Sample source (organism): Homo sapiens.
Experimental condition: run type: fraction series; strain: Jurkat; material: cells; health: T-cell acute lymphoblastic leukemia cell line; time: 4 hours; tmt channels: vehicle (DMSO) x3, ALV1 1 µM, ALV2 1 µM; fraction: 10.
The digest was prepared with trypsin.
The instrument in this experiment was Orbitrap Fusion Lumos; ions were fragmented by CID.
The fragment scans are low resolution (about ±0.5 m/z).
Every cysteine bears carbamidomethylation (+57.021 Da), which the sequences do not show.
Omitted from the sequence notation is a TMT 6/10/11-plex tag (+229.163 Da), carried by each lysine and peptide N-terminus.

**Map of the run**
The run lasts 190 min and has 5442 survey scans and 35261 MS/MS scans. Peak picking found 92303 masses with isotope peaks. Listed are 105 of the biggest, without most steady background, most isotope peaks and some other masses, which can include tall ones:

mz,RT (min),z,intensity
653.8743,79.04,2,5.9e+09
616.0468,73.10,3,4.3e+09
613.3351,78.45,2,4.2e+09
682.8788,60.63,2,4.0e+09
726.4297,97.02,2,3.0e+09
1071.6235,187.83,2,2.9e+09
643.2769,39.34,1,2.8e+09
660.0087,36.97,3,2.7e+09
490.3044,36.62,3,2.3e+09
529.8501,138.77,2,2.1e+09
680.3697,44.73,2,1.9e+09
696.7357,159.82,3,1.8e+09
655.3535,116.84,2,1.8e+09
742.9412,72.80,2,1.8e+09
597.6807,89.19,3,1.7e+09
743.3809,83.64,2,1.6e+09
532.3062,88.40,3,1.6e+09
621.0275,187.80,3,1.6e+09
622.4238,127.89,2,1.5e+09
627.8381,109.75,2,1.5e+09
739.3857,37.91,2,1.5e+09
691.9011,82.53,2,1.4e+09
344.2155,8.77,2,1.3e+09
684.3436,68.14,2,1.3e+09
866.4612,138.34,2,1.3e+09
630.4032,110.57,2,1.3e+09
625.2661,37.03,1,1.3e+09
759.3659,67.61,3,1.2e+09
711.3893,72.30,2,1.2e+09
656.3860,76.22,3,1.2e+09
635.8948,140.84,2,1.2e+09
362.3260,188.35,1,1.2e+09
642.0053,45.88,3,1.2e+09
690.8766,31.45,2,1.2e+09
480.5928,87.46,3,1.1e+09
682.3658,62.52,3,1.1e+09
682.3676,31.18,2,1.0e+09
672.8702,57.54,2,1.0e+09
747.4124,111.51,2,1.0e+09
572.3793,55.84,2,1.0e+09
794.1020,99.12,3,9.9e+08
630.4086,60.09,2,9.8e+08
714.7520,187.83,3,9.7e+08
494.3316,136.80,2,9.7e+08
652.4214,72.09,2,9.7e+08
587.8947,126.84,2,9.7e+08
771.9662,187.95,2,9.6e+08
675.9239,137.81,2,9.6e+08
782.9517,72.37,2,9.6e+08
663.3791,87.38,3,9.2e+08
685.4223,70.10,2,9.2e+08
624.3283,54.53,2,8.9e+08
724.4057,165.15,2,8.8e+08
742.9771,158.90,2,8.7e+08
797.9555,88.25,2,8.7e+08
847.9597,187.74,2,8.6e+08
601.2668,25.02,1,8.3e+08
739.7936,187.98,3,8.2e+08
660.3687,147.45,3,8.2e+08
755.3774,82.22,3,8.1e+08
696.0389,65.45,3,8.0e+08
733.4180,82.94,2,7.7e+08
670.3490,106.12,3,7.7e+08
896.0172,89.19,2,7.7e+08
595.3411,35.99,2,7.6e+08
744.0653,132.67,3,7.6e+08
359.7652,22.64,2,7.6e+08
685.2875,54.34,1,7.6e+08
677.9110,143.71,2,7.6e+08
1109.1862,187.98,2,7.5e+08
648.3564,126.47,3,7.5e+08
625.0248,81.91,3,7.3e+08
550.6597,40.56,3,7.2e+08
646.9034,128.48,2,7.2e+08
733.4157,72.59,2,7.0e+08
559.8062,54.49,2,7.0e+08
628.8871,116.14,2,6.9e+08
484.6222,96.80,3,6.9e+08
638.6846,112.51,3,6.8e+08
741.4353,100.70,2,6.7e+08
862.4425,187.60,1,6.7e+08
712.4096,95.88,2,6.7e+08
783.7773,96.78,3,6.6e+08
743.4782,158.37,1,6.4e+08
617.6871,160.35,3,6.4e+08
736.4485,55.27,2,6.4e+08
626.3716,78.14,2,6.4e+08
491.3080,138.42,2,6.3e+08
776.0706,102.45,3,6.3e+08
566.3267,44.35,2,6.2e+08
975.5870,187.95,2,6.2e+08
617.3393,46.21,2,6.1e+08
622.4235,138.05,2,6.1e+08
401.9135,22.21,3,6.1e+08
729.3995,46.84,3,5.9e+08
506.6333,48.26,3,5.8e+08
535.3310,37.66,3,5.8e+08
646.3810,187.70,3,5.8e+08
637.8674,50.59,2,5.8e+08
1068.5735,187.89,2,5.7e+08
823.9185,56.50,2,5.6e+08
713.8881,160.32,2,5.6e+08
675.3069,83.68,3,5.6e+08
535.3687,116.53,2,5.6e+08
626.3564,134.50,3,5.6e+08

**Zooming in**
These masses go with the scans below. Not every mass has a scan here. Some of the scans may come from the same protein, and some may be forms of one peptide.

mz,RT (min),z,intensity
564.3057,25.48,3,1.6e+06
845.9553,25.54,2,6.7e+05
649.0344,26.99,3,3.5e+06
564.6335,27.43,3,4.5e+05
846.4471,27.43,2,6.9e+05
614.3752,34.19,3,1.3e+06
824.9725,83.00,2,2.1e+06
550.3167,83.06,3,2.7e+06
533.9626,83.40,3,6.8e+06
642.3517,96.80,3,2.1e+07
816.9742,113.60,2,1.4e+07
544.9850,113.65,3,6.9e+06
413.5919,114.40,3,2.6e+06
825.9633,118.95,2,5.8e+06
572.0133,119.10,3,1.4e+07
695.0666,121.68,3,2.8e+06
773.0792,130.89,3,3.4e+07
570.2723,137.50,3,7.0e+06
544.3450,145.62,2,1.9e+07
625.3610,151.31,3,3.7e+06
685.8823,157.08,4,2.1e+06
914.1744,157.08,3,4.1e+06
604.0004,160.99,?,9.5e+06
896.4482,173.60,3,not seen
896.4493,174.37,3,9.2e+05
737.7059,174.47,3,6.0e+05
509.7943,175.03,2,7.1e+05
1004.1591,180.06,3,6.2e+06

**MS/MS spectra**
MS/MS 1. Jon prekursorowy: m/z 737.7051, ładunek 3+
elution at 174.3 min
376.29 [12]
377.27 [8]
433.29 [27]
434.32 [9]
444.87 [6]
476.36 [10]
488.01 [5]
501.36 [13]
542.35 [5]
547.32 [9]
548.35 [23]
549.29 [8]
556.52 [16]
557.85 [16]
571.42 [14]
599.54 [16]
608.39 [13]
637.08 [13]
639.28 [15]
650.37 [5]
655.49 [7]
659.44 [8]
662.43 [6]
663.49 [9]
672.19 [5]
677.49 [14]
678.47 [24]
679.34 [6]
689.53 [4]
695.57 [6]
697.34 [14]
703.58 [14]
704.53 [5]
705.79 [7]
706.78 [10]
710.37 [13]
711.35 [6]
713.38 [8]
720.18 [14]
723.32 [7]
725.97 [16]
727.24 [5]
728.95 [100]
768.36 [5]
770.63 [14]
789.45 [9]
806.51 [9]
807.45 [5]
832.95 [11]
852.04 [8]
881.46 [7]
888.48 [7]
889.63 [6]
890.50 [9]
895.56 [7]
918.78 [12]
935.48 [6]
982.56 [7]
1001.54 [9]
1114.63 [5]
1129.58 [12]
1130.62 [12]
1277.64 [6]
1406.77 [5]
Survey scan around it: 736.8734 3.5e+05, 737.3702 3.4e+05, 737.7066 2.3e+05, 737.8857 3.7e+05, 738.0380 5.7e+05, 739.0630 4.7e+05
Peak assignments: y1+ = 376.29, y2+ = 433.29, y3+ = 548.35, y4+ = 677.49, y5+ = 806.51, y6+ = 935.48, y10++ = 723.32, b3+ = 547.32, b4+ = 710.37, b6+ = 895.56, b7+ = 982.56, b8+ = 1129.58, b9++ = 639.28, b10++ = 703.58, b14++ = 918.78, y5-NH3+ = 789.45, b8-H2O++ = 556.52, y2+ isotope = 434.32, y3+ isotope = 549.29, b4+ isotope = 711.35, y5+ isotope = 807.45
Best hit: VAFYGQSFFEEEDGK
Confidence: high, 99%

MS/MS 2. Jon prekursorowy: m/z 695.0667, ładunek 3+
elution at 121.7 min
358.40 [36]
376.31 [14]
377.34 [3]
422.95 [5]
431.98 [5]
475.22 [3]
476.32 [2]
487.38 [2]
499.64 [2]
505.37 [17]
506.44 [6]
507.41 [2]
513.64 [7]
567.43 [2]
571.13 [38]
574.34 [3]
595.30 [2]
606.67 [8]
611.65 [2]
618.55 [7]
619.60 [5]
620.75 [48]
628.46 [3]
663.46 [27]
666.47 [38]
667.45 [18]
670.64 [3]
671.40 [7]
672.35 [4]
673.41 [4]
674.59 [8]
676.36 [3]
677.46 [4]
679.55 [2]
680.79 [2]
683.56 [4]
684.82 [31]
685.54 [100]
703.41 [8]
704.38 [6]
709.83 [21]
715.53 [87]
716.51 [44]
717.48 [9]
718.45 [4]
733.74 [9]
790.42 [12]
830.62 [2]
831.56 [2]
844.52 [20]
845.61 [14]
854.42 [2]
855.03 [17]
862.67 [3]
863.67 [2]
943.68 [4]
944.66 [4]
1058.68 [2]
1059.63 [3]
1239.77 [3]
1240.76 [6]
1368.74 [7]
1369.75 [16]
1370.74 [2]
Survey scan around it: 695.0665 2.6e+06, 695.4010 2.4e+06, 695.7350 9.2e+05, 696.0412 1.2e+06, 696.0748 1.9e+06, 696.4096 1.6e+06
Peak assignments: y1+ = 376.31, y2+ = 505.37, y3+ = 618.55, y4+ = 715.53, y5+ = 844.52, y6+ = 943.68, y7+ = 1058.68, y10++ = 709.83, b3+ = 567.43, b4+ = 666.47, b6+ = 862.67, b6++ = 431.98, b8++ = 571.13, b9+ = 1239.77, b9++ = 620.75, b10+ = 1368.74, b10++ = 684.82, b11++ = 733.74, b12++ = 790.42, b13++ = 854.42, y2-H2O+ = 487.38, y4++ or y1-H2O+ = 358.40, y1+ isotope = 377.34, y2+ isotope = 506.44, b4+ isotope = 667.45, y4+ isotope = 716.51
Best hit: SHLVPVYDVEPLEK
Confidence: high, 99%

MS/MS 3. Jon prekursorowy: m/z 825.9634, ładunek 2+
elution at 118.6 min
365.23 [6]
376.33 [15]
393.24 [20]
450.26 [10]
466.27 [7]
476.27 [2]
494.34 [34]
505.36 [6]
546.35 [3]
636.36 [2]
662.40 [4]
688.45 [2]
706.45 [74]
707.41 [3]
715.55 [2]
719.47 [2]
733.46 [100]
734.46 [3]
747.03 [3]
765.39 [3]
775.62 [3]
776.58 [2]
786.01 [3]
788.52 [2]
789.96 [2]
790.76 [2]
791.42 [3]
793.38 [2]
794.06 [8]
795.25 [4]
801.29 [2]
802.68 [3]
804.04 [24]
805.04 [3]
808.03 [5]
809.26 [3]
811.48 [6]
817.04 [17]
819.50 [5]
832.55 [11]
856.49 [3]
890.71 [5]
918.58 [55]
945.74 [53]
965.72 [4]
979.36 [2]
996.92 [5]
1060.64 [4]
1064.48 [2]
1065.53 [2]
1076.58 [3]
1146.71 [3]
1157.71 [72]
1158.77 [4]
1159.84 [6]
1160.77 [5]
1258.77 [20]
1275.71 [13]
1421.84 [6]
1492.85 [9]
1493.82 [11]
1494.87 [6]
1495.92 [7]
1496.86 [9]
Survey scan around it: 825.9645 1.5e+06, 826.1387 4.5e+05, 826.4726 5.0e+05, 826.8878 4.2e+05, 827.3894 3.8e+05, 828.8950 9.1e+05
Peak assignments: y1+ = 376.33, y2+ = 505.36, y3+ = 636.36, y4+ = 733.46, y5+ = 832.55, y6+ = 945.74, y7+ = 1060.64, y8+ = 1157.71, y9+ = 1258.77, b1+ = 393.24, b2+ = 494.34, b4+ = 706.45, b5+ = 819.50, b6+ = 918.58, b8+ = 1146.71, b9+ = 1275.71, y4-H2O+ = 715.55, b2-H2O+ = 476.27, b4-H2O+ = 688.45, a1+ = 365.23, a2+ = 466.27, precursor-H2O++ = 817.04, b4+ isotope = 707.41, y4+ isotope = 734.46, y8+ isotope = 1158.77
Best hit: YTPDIVPMEK
Confidence: high, 99%

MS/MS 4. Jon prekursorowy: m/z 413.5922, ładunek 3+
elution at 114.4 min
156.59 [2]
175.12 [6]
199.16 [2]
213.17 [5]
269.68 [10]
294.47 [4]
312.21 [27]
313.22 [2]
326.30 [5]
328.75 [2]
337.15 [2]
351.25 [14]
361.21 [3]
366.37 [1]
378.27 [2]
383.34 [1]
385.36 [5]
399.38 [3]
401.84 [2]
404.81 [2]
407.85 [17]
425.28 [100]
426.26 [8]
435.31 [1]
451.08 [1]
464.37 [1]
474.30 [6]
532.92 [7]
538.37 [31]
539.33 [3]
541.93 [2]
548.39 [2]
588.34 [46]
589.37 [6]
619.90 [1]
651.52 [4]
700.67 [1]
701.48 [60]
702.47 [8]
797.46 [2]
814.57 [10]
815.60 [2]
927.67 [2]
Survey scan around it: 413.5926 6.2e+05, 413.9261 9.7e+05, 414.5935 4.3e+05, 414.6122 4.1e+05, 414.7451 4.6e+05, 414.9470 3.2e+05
Peak assignments: y1+ = 175.12, y2+ = 312.21, y3+ = 425.28, y3++ = 213.17, y4+ = 538.37, y4++ = 269.68, y5+ = 651.52, y5++ = 326.30, b1+ = 361.21, b2+ = 474.30, b3+ = 588.34, b4+ = 701.48, b4++ = 351.25, b5+ = 814.57, b7++ = 532.92, y3+ isotope = 426.26, y4+ isotope = 539.33, b3+ isotope = 589.37, b4+ isotope = 702.47, b5+ isotope = 815.60
Best hit: MLNLLIHR
Confidence: high, 99%

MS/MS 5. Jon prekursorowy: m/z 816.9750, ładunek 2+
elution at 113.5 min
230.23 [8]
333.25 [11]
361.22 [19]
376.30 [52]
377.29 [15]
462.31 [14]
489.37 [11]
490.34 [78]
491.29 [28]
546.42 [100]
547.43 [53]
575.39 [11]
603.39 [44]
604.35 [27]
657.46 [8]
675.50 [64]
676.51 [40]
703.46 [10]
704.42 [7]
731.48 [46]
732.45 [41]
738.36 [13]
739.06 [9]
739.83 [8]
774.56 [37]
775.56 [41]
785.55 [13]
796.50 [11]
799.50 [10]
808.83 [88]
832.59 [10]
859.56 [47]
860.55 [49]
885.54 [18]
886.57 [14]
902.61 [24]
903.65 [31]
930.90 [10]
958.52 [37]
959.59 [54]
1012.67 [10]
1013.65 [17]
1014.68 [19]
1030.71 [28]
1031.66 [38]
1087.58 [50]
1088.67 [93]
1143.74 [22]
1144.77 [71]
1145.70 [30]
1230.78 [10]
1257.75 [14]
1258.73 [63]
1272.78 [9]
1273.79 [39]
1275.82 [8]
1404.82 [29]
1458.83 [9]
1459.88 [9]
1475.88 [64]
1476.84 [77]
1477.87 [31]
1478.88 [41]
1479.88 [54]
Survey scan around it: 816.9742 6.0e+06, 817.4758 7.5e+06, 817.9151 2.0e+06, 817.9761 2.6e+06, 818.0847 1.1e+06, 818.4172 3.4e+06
Peak assignments: y1+ = 376.30, y2+ = 489.37, y3+ = 546.42, y4+ = 675.50, y5+ = 774.56, y6+ = 902.61, y7+ = 1030.71, y8+ = 1143.74, y9+ = 1272.78, b1+ = 361.22, b2+ = 490.34, b3+ = 603.39, b4+ = 731.48, b5+ = 859.56, b6+ = 958.52, b7+ = 1087.58, b8+ = 1144.77, b9+ = 1257.75, y4-H2O+ = 657.46, y6-NH3+ = 885.54, y7-H2O+ = 1012.67, y7-NH3+ = 1013.65, a1+ = 333.25, a2+ = 462.31, a3+ = 575.39, a4+ = 703.46, precursor-NH3++ = 808.83, y1+ isotope = 377.29, b2+ isotope = 491.29, b8+ isotope = 1145.70
Best hit: MELQQVEGLK
Confidence: high, 99%

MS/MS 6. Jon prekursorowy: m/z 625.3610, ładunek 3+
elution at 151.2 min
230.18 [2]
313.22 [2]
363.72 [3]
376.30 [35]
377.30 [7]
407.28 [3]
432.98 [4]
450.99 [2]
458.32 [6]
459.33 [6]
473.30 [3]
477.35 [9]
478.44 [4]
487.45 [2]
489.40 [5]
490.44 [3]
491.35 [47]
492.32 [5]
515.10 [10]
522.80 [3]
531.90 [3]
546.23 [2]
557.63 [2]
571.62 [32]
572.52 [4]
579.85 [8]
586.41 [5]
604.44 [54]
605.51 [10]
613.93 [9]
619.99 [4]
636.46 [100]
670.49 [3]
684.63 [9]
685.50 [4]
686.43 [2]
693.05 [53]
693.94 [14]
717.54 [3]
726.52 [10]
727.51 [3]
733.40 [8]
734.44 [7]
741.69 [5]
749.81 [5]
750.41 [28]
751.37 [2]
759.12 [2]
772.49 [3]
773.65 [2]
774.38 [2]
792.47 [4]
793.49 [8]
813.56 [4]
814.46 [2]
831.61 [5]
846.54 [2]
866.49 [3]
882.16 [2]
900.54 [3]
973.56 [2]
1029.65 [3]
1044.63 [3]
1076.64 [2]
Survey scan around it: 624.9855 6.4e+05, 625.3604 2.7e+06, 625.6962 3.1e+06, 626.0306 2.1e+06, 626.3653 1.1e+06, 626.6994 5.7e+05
Peak assignments: y1+ = 376.30, y2+ = 489.40, y3+ = 604.44, y4+ = 733.40, y5+ = 846.54, b5+ = 772.49, b6+ = 900.54, b7++ = 515.10, b8++ = 571.62, b10++ = 693.05, b10-H2O++ = 684.63, y1+ isotope = 377.30, y3+ isotope = 605.51, b5+ isotope = 773.65
Best hit: VDQLSQQLEDLK
Confidence: high, 99%

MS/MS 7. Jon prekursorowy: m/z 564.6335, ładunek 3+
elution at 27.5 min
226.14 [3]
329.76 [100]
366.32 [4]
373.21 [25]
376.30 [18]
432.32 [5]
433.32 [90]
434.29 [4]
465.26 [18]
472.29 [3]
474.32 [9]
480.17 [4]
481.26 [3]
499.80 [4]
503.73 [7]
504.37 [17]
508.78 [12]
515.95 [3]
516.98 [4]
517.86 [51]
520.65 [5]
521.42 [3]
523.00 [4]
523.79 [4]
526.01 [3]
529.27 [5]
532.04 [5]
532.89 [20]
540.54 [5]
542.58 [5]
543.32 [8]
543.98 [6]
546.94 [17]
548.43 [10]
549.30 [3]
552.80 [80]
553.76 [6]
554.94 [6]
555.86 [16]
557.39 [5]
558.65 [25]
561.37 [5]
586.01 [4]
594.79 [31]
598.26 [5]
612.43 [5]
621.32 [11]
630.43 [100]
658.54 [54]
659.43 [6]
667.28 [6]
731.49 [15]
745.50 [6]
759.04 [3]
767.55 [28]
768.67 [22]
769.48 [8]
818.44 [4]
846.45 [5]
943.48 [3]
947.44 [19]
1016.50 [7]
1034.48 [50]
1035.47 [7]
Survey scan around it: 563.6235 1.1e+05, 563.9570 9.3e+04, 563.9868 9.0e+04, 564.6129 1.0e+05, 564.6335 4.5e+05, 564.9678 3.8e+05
Peak assignments: y1+ = 376.30, y2+ = 433.32, y3+ = 504.37, y4+ = 561.37, y5+ = 658.54, y5++ = 329.76, y6+ = 745.50, y6++ = 373.21, b2+ = 432.32, b5+ = 731.49, b6+ = 818.44, b7+ = 947.44, b7++ = 474.32, b8+ = 1034.48, b8++ = 517.86, b10++ = 594.79, b11++ = 630.43, y4-H2O+ = 543.32, y8-H2O+ = 943.48, b7-H2O++ = 465.26, b8-H2O+ = 1016.50, b8-H2O++ = 508.78, b11-H2O++ = 621.32, precursor-H2O+++ = 558.65, y2+ isotope = 434.29, y5+ isotope = 659.43, b8+ isotope = 1035.47
Best hit: SN(+0.98)GELSESPGAGK
Confidence: fairly high, 85%
Also possible: something unlisted - very low, 15%

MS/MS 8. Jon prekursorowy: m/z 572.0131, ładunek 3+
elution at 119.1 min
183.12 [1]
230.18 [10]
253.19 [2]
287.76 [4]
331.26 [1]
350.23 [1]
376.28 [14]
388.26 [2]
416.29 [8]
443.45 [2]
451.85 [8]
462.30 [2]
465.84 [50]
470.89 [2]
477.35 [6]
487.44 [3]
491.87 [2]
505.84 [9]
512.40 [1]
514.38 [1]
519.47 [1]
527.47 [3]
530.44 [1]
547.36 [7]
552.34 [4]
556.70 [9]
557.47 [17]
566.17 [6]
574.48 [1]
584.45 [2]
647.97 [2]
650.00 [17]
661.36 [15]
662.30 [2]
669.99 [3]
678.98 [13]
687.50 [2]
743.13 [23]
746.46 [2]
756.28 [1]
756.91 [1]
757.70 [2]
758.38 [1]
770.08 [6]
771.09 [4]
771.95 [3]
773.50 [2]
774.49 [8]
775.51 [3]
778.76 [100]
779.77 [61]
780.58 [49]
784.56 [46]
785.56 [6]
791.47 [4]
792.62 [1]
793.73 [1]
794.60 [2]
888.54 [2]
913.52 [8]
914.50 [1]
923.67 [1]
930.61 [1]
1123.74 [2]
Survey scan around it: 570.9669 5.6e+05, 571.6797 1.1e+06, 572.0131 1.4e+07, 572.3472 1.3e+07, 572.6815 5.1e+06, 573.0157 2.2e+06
Peak assignments: y1+ = 376.28, y2+ = 477.35, y3++ = 287.76, y4+ = 687.50, y5+ = 784.56, y6++ = 470.89, y7++ = 527.47, y8++ = 584.45, y9++ = 650.00, b1+ = 416.29, b2+ = 547.36, b3+ = 661.36, b4+ = 774.49, b5++ = 465.84, b9++ = 669.99, y3-NH3+ = 557.47, b5-NH3+ = 913.52, a1+ = 388.26, precursor-H2O+++ = 566.17, b3+ isotope = 662.30, b4+ isotope = 775.51, y5+ isotope = 785.56, b5-NH3+ isotope = 914.50
Best hit: WMNIRPLPTK
Confidence: high, 99%

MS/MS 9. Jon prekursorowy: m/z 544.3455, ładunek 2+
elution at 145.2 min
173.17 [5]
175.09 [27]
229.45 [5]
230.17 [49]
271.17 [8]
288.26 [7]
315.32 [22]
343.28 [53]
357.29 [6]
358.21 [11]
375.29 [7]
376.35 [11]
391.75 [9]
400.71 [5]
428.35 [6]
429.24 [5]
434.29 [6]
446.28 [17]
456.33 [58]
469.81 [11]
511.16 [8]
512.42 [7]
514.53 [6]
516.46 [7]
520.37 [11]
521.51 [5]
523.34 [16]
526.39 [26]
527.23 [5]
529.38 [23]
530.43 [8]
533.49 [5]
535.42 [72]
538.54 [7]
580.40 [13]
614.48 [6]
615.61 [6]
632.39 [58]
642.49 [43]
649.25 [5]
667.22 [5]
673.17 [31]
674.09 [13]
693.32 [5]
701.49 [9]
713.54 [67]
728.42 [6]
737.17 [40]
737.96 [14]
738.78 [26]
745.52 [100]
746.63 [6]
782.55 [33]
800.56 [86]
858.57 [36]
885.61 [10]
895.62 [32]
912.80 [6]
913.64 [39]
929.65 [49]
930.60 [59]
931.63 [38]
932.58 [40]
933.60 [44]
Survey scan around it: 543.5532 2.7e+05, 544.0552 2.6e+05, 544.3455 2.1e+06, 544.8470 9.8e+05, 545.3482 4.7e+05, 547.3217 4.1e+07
Peak assignments: y1+ = 175.09, y2+ = 288.26, y3+ = 375.29, y4+ = 446.28, y5+ = 632.39, y6+ = 745.52, b1+ = 343.28, b2+ = 456.33, b3+ = 642.49, b4+ = 713.54, b5+ = 800.56, b6+ = 913.64, y2-NH3+ = 271.17, y3-H2O+ = 357.29, y3-NH3+ = 358.21, y6-NH3+ = 728.42, b5-H2O+ = 782.55, b6-H2O+ = 895.62, a1+ = 315.32, a6+ = 885.61, precursor-H2O++ = 535.42, y6+ isotope = 746.63
Best hit: LLWASLR
Confidence: high, 99%

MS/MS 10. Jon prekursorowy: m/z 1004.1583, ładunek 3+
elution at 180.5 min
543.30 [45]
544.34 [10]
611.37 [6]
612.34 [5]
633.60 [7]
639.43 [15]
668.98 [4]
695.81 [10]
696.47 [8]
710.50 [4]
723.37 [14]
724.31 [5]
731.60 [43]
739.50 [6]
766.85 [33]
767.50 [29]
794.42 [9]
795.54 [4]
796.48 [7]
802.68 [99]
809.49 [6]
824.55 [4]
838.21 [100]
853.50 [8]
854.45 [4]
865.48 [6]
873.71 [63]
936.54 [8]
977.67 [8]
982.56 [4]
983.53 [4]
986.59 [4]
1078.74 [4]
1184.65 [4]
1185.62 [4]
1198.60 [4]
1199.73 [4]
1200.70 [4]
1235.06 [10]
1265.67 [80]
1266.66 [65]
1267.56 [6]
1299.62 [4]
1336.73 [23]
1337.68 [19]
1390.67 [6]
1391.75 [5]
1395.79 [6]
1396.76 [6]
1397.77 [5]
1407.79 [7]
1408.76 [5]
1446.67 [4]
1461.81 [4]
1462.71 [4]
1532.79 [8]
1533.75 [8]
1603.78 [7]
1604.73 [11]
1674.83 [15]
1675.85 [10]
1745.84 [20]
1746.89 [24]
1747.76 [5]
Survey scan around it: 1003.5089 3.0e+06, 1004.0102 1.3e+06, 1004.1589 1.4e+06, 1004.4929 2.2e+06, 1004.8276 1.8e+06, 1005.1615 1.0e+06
Peak assignments: y5+ = 543.30, y7+ = 739.50, y8+ = 796.48, y9+ = 853.50, y10+ = 982.56, y12+ = 1265.67, y13+ = 1336.73, y13++ = 668.98, y14+ = 1407.79, b11++ = 639.43, b12+ = 1390.67, b13+ = 1461.81, b14+ = 1532.79, b14++ = 766.85, b15+ = 1603.78, b15++ = 802.68, b16+ = 1674.83, b16++ = 838.21, b17+ = 1745.84, b17++ = 873.71, b24++ = 1235.06, b13++ or y15-NH3++ = 731.60, y5+ isotope = 544.34, y9+ isotope = 854.45, y12+ isotope = 1266.66, y13+ isotope = 1337.68, b12+ isotope = 1391.75, y14+ isotope = 1408.76, b13+ isotope = 1462.71, b14+ isotope = 1533.75, b16+ isotope = 1675.85, b17+ isotope = 1746.89
Best hit: AASGEDSTEEALAAAAAPWEGGPVPGVDR
Confidence: fairly high, 90%

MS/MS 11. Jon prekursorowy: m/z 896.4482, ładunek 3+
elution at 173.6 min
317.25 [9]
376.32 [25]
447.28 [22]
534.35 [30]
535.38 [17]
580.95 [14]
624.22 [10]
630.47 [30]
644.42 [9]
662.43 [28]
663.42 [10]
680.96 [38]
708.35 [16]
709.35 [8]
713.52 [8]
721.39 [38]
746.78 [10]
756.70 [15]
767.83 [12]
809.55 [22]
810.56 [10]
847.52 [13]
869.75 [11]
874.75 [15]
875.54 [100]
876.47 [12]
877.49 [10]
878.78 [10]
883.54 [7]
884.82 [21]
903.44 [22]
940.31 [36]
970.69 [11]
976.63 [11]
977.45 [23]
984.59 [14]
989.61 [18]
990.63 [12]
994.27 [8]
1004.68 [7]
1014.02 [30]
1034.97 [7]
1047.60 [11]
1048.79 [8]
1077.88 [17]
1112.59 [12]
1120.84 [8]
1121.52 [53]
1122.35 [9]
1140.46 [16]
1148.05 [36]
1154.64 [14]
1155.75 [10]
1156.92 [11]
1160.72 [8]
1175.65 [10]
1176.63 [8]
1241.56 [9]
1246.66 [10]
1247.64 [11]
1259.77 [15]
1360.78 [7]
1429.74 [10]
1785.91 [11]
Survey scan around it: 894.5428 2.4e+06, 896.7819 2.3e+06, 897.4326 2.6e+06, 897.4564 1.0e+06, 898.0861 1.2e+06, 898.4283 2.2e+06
Peak assignments: y1+ = 376.32, y2+ = 447.28, y3+ = 534.35, y4+ = 662.43, y5+ = 809.55, y11++ = 721.39, b1+ = 317.25, b4+ = 708.35, b7+ = 989.61, b9+ = 1175.65, b10+ = 1246.66, b10++ = 624.22, b15++ = 883.54, b16++ = 940.31, b18++ = 1077.88, b20++ = 1156.92, y4-H2O+ = 644.42, b17-H2O++ = 1004.68, y4+ isotope = 663.42, b4+ isotope = 709.35, y5+ isotope = 810.56, b9+ isotope = 1176.63
Best hit: SPM(+15.99)FPALGEASSDDDLFQSAK
Confidence: high, 99%

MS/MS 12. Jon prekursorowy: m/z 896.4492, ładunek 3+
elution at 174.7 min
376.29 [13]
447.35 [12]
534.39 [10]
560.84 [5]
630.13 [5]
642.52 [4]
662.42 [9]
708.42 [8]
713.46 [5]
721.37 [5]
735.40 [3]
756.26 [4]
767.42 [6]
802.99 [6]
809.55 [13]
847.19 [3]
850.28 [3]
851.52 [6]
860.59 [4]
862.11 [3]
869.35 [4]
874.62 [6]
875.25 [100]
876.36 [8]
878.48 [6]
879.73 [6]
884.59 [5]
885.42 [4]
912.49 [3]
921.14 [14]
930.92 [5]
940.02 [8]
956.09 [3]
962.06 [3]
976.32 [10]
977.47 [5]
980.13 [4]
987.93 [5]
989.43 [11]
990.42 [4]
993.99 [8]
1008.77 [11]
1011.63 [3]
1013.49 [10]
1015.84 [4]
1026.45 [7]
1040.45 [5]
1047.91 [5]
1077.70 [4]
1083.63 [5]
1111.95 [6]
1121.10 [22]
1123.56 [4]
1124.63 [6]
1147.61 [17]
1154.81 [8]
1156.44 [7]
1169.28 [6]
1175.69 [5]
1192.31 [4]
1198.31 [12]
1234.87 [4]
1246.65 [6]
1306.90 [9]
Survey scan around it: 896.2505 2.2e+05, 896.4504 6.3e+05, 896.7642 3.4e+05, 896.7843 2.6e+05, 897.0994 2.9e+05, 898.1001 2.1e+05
Same precursor as scan 11. Recurring here: scan 11's b16++, b18++, y1+, y2+, y3+, y4+, y5+ and y11++.
Peak assignments: y1+ = 376.29, y2+ = 447.35, y3+ = 534.39, y4+ = 662.42, y5+ = 809.55, y11++ = 721.37, b4+ = 708.42, b7+ = 989.43, b9+ = 1175.69, b10+ = 1246.65, b16++ = 940.02, b17++ = 1013.49, b18++ = 1077.70, b19++ = 1121.10, a9+ or b20-H2O++ = 1147.61
Best hit: SPM(+15.99)FPALGEASSDDDLFQSAK
Confidence: high, 99%

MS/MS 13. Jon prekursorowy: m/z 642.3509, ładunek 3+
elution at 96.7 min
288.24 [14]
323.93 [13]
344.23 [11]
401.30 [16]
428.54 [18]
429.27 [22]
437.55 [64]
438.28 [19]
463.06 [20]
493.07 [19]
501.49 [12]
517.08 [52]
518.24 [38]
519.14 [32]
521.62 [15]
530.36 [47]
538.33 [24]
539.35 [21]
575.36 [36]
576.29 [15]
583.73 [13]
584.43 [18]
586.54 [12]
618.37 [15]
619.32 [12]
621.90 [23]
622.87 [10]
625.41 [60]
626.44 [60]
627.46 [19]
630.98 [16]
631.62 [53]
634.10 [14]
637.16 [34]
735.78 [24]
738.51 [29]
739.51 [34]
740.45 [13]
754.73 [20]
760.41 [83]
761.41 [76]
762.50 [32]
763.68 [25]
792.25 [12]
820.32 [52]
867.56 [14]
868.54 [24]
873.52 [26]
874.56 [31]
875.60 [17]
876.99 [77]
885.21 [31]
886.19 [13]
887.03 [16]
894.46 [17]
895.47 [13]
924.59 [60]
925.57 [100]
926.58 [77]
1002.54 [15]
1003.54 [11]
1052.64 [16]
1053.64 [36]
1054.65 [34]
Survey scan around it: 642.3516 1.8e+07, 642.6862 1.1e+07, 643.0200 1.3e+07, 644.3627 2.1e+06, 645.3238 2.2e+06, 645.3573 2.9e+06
Peak assignments: y2+ = 288.24, y3+ = 401.30, y4+ = 538.33, y5+ = 625.41, y6+ = 738.51, y7+ = 867.56, y8+ = 924.59, y8++ = 463.06, y9+ = 1052.64, b1+ = 344.23, b4+ = 575.36, b6+ = 760.41, b7+ = 873.52, b8++ = 501.49, a5+ = 618.37, b4+ isotope = 576.29
Best hit: NSSGANLQGELSHIIR
Confidence: high, 99%

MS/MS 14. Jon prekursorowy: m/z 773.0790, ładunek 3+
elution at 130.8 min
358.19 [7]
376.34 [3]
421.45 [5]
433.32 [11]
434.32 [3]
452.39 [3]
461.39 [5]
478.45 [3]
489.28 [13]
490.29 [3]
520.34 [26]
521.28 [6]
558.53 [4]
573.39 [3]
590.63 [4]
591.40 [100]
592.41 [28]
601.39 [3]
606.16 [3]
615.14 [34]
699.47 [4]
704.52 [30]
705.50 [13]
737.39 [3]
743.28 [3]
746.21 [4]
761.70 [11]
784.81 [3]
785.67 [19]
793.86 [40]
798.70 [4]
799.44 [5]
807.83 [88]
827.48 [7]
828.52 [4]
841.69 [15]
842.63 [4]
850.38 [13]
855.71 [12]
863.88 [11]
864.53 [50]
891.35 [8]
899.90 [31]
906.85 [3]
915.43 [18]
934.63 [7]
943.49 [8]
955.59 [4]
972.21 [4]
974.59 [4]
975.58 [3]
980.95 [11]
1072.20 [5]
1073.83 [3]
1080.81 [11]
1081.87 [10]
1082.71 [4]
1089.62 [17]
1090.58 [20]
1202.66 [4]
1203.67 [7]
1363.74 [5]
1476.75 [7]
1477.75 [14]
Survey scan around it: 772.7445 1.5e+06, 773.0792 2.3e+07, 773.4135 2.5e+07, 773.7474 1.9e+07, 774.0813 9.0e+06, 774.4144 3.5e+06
Peak assignments: y1+ = 376.34, y2+ = 433.32, y3+ = 520.34, y4+ = 591.40, y5+ = 704.52, y6+ = 841.69, y6++ = 421.45, y7+ = 955.59, y7++ = 478.45, y9++ = 615.14, y11++ = 746.21, y14++ = 915.43, y15++ = 980.95, b1+ = 358.19, b2+ = 489.28, b4+ = 699.47, b5+ = 827.48, b6+ = 974.59, b7+ = 1089.62, b8+ = 1202.66, b10+ = 1476.75, b11++ = 807.83, b12++ = 863.88, b13++ = 899.90, y4-H2O+ = 573.39, a2+ = 461.39, y2+ isotope = 434.32, b2+ isotope = 490.29, y3+ isotope = 521.28, y4+ isotope = 592.41, y5+ isotope = 705.50, b5+ isotope = 828.52, y6+ isotope = 842.63, b6+ isotope = 975.58
Best hit: QMPLQFDLCNHIASGK
Confidence: high, 99%

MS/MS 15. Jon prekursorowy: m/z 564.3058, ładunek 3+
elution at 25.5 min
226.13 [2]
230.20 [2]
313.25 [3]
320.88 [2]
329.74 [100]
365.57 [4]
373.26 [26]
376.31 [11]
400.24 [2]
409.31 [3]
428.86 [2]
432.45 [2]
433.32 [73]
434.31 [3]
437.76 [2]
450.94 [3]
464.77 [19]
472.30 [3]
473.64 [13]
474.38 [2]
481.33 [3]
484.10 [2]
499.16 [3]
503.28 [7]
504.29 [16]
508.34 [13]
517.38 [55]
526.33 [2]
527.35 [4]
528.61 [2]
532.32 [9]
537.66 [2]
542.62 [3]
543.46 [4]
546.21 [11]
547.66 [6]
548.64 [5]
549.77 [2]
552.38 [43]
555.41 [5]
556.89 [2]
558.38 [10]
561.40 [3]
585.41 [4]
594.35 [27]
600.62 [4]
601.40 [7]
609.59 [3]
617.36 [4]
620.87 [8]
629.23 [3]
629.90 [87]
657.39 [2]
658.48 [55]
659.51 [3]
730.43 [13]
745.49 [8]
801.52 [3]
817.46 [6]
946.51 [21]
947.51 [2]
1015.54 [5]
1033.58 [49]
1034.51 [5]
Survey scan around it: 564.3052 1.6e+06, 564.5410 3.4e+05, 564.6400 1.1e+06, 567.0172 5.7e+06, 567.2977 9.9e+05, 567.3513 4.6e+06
Relative to scan 7, this peptide measures about 0.98 Da lighter. Recurring here: that scan's y1+, y2+, y3+, y4+, y5+, y5++, y6+ and y6++.
Peak assignments: y1+ = 376.31, y2+ = 433.32, y3+ = 504.29, y4+ = 561.40, y5+ = 658.48, y5++ = 329.74, y6+ = 745.49, y6++ = 373.26, y7++ = 437.76, y8++ = 481.33, b4+ = 617.36, b5+ = 730.43, b6+ = 817.46, b6++ = 409.31, b7+ = 946.51, b7++ = 473.64, b8+ = 1033.58, b8++ = 517.38, b10++ = 594.35, b11++ = 629.90, y4-H2O+ = 543.46, b6-H2O++ = 400.24, b7-H2O++ = 464.77, b8-H2O+ = 1015.54, b8-H2O++ = 508.34, b11-H2O++ = 620.87, precursor-H2O+++ = 558.38, y2+ isotope = 434.31, y5+ isotope = 659.51, b7+ isotope = 947.51, b8+ isotope = 1034.51
Best hit: SNGELSESPGAGK
Confidence: high, 99%

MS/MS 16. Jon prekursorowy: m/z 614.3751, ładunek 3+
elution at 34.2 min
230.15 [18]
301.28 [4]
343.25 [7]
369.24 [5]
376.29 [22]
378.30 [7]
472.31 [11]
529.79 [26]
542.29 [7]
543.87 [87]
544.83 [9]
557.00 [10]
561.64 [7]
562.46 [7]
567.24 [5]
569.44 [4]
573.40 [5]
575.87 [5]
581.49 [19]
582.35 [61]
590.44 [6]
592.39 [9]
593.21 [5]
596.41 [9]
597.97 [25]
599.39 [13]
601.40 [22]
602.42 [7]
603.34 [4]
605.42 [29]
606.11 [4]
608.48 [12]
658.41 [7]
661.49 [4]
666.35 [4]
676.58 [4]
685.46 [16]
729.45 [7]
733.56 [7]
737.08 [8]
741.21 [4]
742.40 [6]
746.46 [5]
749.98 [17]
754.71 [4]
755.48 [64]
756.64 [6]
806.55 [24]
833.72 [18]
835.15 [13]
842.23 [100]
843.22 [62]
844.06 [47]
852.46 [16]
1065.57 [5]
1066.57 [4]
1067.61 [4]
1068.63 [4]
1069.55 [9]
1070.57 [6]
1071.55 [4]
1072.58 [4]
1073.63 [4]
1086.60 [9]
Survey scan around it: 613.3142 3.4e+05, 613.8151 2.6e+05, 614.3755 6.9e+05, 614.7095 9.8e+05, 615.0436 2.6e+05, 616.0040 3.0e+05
Peak assignments: y1+ = 376.29, y4+ = 658.41, y5+ = 755.48, y5++ = 378.30, y6++ = 557.00, y8++ = 685.46, y9++ = 749.98, b1+ = 343.25, b2+ = 472.31, b4+ = 729.45, b5+ = 1086.60, b5++ = 543.87, b6++ = 592.39, b9++ = 733.56, a3+ = 573.40, y3+ or b3+ = 601.40, precursor-H2O+++ = 608.48, y5+ isotope = 756.64
Best hit: LEEQKPGPQK
Confidence: high, 99%

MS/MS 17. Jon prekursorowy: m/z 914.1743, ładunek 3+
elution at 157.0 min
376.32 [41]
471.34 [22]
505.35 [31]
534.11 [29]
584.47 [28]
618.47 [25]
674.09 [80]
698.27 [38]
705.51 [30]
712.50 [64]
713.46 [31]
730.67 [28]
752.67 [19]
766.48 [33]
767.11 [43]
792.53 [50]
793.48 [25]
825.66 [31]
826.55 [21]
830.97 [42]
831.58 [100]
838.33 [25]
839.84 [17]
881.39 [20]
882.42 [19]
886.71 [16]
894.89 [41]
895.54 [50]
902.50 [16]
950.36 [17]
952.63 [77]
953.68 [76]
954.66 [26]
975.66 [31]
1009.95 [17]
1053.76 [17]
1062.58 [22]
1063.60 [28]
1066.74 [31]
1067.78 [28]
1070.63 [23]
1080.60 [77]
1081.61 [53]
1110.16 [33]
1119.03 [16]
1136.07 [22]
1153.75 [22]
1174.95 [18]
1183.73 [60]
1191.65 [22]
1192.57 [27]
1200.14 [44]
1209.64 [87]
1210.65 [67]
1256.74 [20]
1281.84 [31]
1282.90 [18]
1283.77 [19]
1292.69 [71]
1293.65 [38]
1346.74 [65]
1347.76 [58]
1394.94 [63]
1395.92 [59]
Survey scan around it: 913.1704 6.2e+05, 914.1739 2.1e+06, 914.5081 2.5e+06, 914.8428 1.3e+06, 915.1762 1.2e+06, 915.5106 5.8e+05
Peak assignments: y1+ = 376.32, y2+ = 505.35, y3+ = 618.47, y4+ = 705.51, y5+ = 792.53, y6+ = 952.63, y7+ = 1080.60, y8+ = 1209.64, y9+ = 1346.74, y9++ = 674.09, y10++ = 730.67, y12++ = 838.33, y17++ = 1136.07, b3+ = 471.34, b4+ = 584.47, b5+ = 712.50, b6+ = 825.66, b8+ = 1066.74, b8++ = 534.11, b9+ = 1153.75, b10+ = 1281.84, b11+ = 1394.94, b11++ = 698.27, b12++ = 766.48, b13++ = 830.97, b18++ = 1119.03, y7-NH3+ = 1063.60, y8-H2O+ = 1191.65, y8-NH3+ = 1192.57, y13++ or b14++ = 894.89, b5+ isotope = 713.46, y5+ isotope = 793.48, b6+ isotope = 826.55, y7+ isotope = 1081.61, y8+ isotope = 1210.65, b10+ isotope = 1282.90, y9+ isotope = 1347.76, b11+ isotope = 1395.92
Best hit: IGALQLQLSQLHEQCSSLEK
Confidence: high, 99%

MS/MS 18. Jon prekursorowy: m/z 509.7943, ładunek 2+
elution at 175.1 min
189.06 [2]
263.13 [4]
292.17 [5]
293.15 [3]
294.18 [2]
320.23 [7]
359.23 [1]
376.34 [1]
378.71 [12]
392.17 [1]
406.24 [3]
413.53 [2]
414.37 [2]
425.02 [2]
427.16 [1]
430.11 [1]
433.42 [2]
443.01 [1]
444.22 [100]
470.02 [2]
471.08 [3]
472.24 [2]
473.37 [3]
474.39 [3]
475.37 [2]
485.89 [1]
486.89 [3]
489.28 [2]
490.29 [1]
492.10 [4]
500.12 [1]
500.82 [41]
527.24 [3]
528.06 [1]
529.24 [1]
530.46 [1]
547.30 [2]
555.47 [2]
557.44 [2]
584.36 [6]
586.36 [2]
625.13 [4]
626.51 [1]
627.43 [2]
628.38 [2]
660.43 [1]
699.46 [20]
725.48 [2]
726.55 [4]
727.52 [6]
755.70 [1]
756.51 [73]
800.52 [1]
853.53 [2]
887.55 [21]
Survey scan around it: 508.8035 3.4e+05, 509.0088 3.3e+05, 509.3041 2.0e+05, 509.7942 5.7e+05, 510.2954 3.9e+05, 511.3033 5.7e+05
Peak assignments: y2+ = 263.13, y3+ = 320.23, y4+ = 433.42, y6+ = 547.30, b4+ = 586.36, b5+ = 699.46, b6+ = 756.51, b7+ = 887.55, a2+ = 444.22, precursor-H2O++ = 500.82
Best hit: ELGGLGML
Confidence: high, 99%

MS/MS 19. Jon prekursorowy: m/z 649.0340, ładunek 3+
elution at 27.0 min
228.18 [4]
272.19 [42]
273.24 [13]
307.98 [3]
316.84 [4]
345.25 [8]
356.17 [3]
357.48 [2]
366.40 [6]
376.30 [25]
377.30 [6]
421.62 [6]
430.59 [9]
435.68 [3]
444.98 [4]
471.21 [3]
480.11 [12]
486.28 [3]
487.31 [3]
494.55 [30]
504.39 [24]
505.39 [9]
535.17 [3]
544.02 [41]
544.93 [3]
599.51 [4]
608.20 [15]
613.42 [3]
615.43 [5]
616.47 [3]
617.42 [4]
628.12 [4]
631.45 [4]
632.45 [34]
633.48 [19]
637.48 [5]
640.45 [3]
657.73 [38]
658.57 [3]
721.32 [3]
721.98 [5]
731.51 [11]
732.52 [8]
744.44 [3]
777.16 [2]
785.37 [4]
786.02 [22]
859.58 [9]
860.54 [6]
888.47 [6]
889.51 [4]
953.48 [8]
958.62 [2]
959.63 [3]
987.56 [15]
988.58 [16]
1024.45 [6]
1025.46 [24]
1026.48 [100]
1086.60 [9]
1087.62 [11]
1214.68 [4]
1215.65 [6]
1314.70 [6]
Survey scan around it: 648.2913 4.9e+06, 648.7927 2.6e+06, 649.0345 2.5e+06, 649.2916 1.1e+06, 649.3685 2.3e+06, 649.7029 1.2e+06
Peak assignments: y1+ = 376.30, y2+ = 504.39, y3+ = 632.45, y3++ = 316.84, y4+ = 731.51, y4++ = 366.40, y5+ = 859.58, y5++ = 430.59, y6+ = 958.62, y6++ = 480.11, b3++ = 272.19, b5+ = 744.44, b7+ = 888.47, b7++ = 444.98, b8+ = 987.56, b8++ = 494.55, b9+ = 1086.60, b9++ = 544.02, b10+ = 1214.68, b10++ = 608.20, b11++ = 657.73, y3-NH3+ = 615.43, b4-NH3+ = 613.42, y1+ isotope = 377.30, y2+ isotope = 505.39, y5+ isotope = 860.54, b7+ isotope = 889.51
Best hit: QGQSNSGVVQVQQK
Confidence: high, 99%

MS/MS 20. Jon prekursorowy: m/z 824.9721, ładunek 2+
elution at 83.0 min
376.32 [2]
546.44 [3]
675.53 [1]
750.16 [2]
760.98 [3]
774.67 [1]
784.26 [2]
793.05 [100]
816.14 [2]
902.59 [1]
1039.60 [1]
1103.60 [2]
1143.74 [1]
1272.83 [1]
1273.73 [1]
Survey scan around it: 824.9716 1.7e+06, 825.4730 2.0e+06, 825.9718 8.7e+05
Relative to scan 5, this peptide measures about 15.99 Da heavier. Recurring here: scan 5's y1+, y3+ and y4+. Shifted by that mass: scan 5's b7+ to 1103.60, b9+ to 1273.73.
Peak assignments: y1+ = 376.32, y3+ = 546.44, y4+ = 675.53, b7+ = 1103.60, b9+ = 1273.73, precursor-H2O++ = 816.14
Best hit: M(+15.99)ELQQVEGLK
Confidence: fairly high, 90%

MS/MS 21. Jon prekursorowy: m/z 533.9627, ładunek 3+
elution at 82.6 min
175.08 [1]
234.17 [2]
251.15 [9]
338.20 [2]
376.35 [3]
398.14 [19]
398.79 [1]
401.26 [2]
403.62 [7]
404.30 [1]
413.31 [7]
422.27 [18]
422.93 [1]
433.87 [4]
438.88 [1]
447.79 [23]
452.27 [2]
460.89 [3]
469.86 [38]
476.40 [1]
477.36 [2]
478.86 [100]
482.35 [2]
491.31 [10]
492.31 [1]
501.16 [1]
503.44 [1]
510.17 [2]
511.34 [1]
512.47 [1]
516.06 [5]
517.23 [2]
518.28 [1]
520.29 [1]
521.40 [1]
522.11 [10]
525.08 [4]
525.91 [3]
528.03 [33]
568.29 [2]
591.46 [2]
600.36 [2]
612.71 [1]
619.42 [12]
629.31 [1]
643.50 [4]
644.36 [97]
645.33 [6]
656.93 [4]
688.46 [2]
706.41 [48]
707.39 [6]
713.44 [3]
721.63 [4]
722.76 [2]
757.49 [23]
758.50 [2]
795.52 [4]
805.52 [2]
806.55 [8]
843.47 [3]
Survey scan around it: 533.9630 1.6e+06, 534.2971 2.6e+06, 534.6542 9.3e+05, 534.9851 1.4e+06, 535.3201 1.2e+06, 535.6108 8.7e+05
Peak assignments: y3+ = 401.26, y5+ = 619.42, y6+ = 706.41, y7+ = 843.47, y7++ = 422.27, y8++ = 478.86, b4+ = 644.36, b5+ = 757.49, b6++ = 447.79, b7++ = 491.31, b9++ = 600.36, b10++ = 656.93, b11++ = 713.44, y8-H2O++ = 469.86, b2-H2O+ = 398.14, precursor-H2O+++ = 528.03, b4+ isotope = 645.33, y6+ isotope = 707.39, b5+ isotope = 758.50
Best hit: EGLDIHSSMILR
Confidence: high, 99%

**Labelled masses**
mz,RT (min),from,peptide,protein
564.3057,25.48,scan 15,SNGELSESPGAGK,BPTF
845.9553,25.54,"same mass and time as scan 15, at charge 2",SNGELSESPGAGK,BPTF
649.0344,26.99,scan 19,QGQSNSGVVQVQQK,BPTF
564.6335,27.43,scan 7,SN(+0.98)GELSESPGAGK,BPTF
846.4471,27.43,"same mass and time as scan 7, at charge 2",SN(+0.98)GELSESPGAGK,BPTF
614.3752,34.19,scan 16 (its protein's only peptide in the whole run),LEEQKPGPQK,RAP1GAP2 (rests on one peptide)
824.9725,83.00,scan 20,M(+15.99)ELQQVEGLK,RUFY1
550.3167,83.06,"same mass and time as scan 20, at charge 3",M(+15.99)ELQQVEGLK,RUFY1
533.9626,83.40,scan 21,EGLDIHSSMILR,ZZEF1
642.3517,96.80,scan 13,NSSGANLQGELSHIIR,ZZEF1
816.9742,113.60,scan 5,MELQQVEGLK,RUFY1
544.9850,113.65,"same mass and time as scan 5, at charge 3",MELQQVEGLK,RUFY1
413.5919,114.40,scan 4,MLNLLIHR,PRPF8
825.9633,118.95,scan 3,YTPDIVPMEK,MIOS
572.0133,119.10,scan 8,WMNIRPLPTK,ZC3H7A
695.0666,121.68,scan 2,SHLVPVYDVEPLEK,PRPF8
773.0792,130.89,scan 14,QMPLQFDLCNHIASGK,ZC3H7A
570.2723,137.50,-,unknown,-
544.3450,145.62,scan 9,LLWASLR,BPTF
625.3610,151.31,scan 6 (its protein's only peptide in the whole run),VDQLSQQLEDLK,PPP1R13B (rests on one peptide)
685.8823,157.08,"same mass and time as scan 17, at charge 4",IGALQLQLSQLHEQCSSLEK,RUFY1
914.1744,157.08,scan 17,IGALQLQLSQLHEQCSSLEK,RUFY1
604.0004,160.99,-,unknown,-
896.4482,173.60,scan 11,SPM(+15.99)FPALGEASSDDDLFQSAK,WASHC2A (or a close relative)
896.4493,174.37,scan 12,SPM(+15.99)FPALGEASSDDDLFQSAK,WASHC2A (or a close relative)
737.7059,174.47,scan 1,VAFYGQSFFEEEDGK,DOCK11
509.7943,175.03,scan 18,ELGGLGML,PRPF8
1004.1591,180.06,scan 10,AASGEDSTEEALAAAAAPWEGGPVPGVDR,WASHC2A

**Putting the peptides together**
- Scans 2, 4 and 18: 3 peptides of Pre-mRNA-processing-splicing factor 8 (PRPF8, Q6P2Q9). These scans cover residues 503-510, 903-916 and 1321-1328 of its 2335 residues.
- Scans 5, 17 and 20: 2 peptides of RUN and FYVE domain-containing protein 1 (RUFY1, Q96T51). These scans cover residues 530-549 and 577-586 of its 708 residues.
- Scans 7, 9, 15 and 19: 3 peptides of Nucleosome-remodeling factor subunit BPTF (BPTF, Q12830). These scans cover residues 756-768, 1912-1918 and 2120-2133 of its 3046 residues.
- Scans 8 and 14: 2 peptides of Zinc finger CCCH domain-containing protein 7A (ZC3H7A, Q8IWR0). These scans cover residues 756-765 and 767-782 of its 971 residues.
- Scans 10, 11 and 12: 2 peptides of WASH complex subunit 2A (WASHC2A, Q641Q2). These scans cover residues 1085-1113 and 1169-1189 of its 1341 residues. 1 of the peptides could also come from a close relative.
- Scans 13 and 21: 2 peptides of Zinc finger ZZ-type and EF-hand domain-containing protein 1 (ZZEF1, O43149). These scans cover residues 142-157 and 177-188 of its 2961 residues.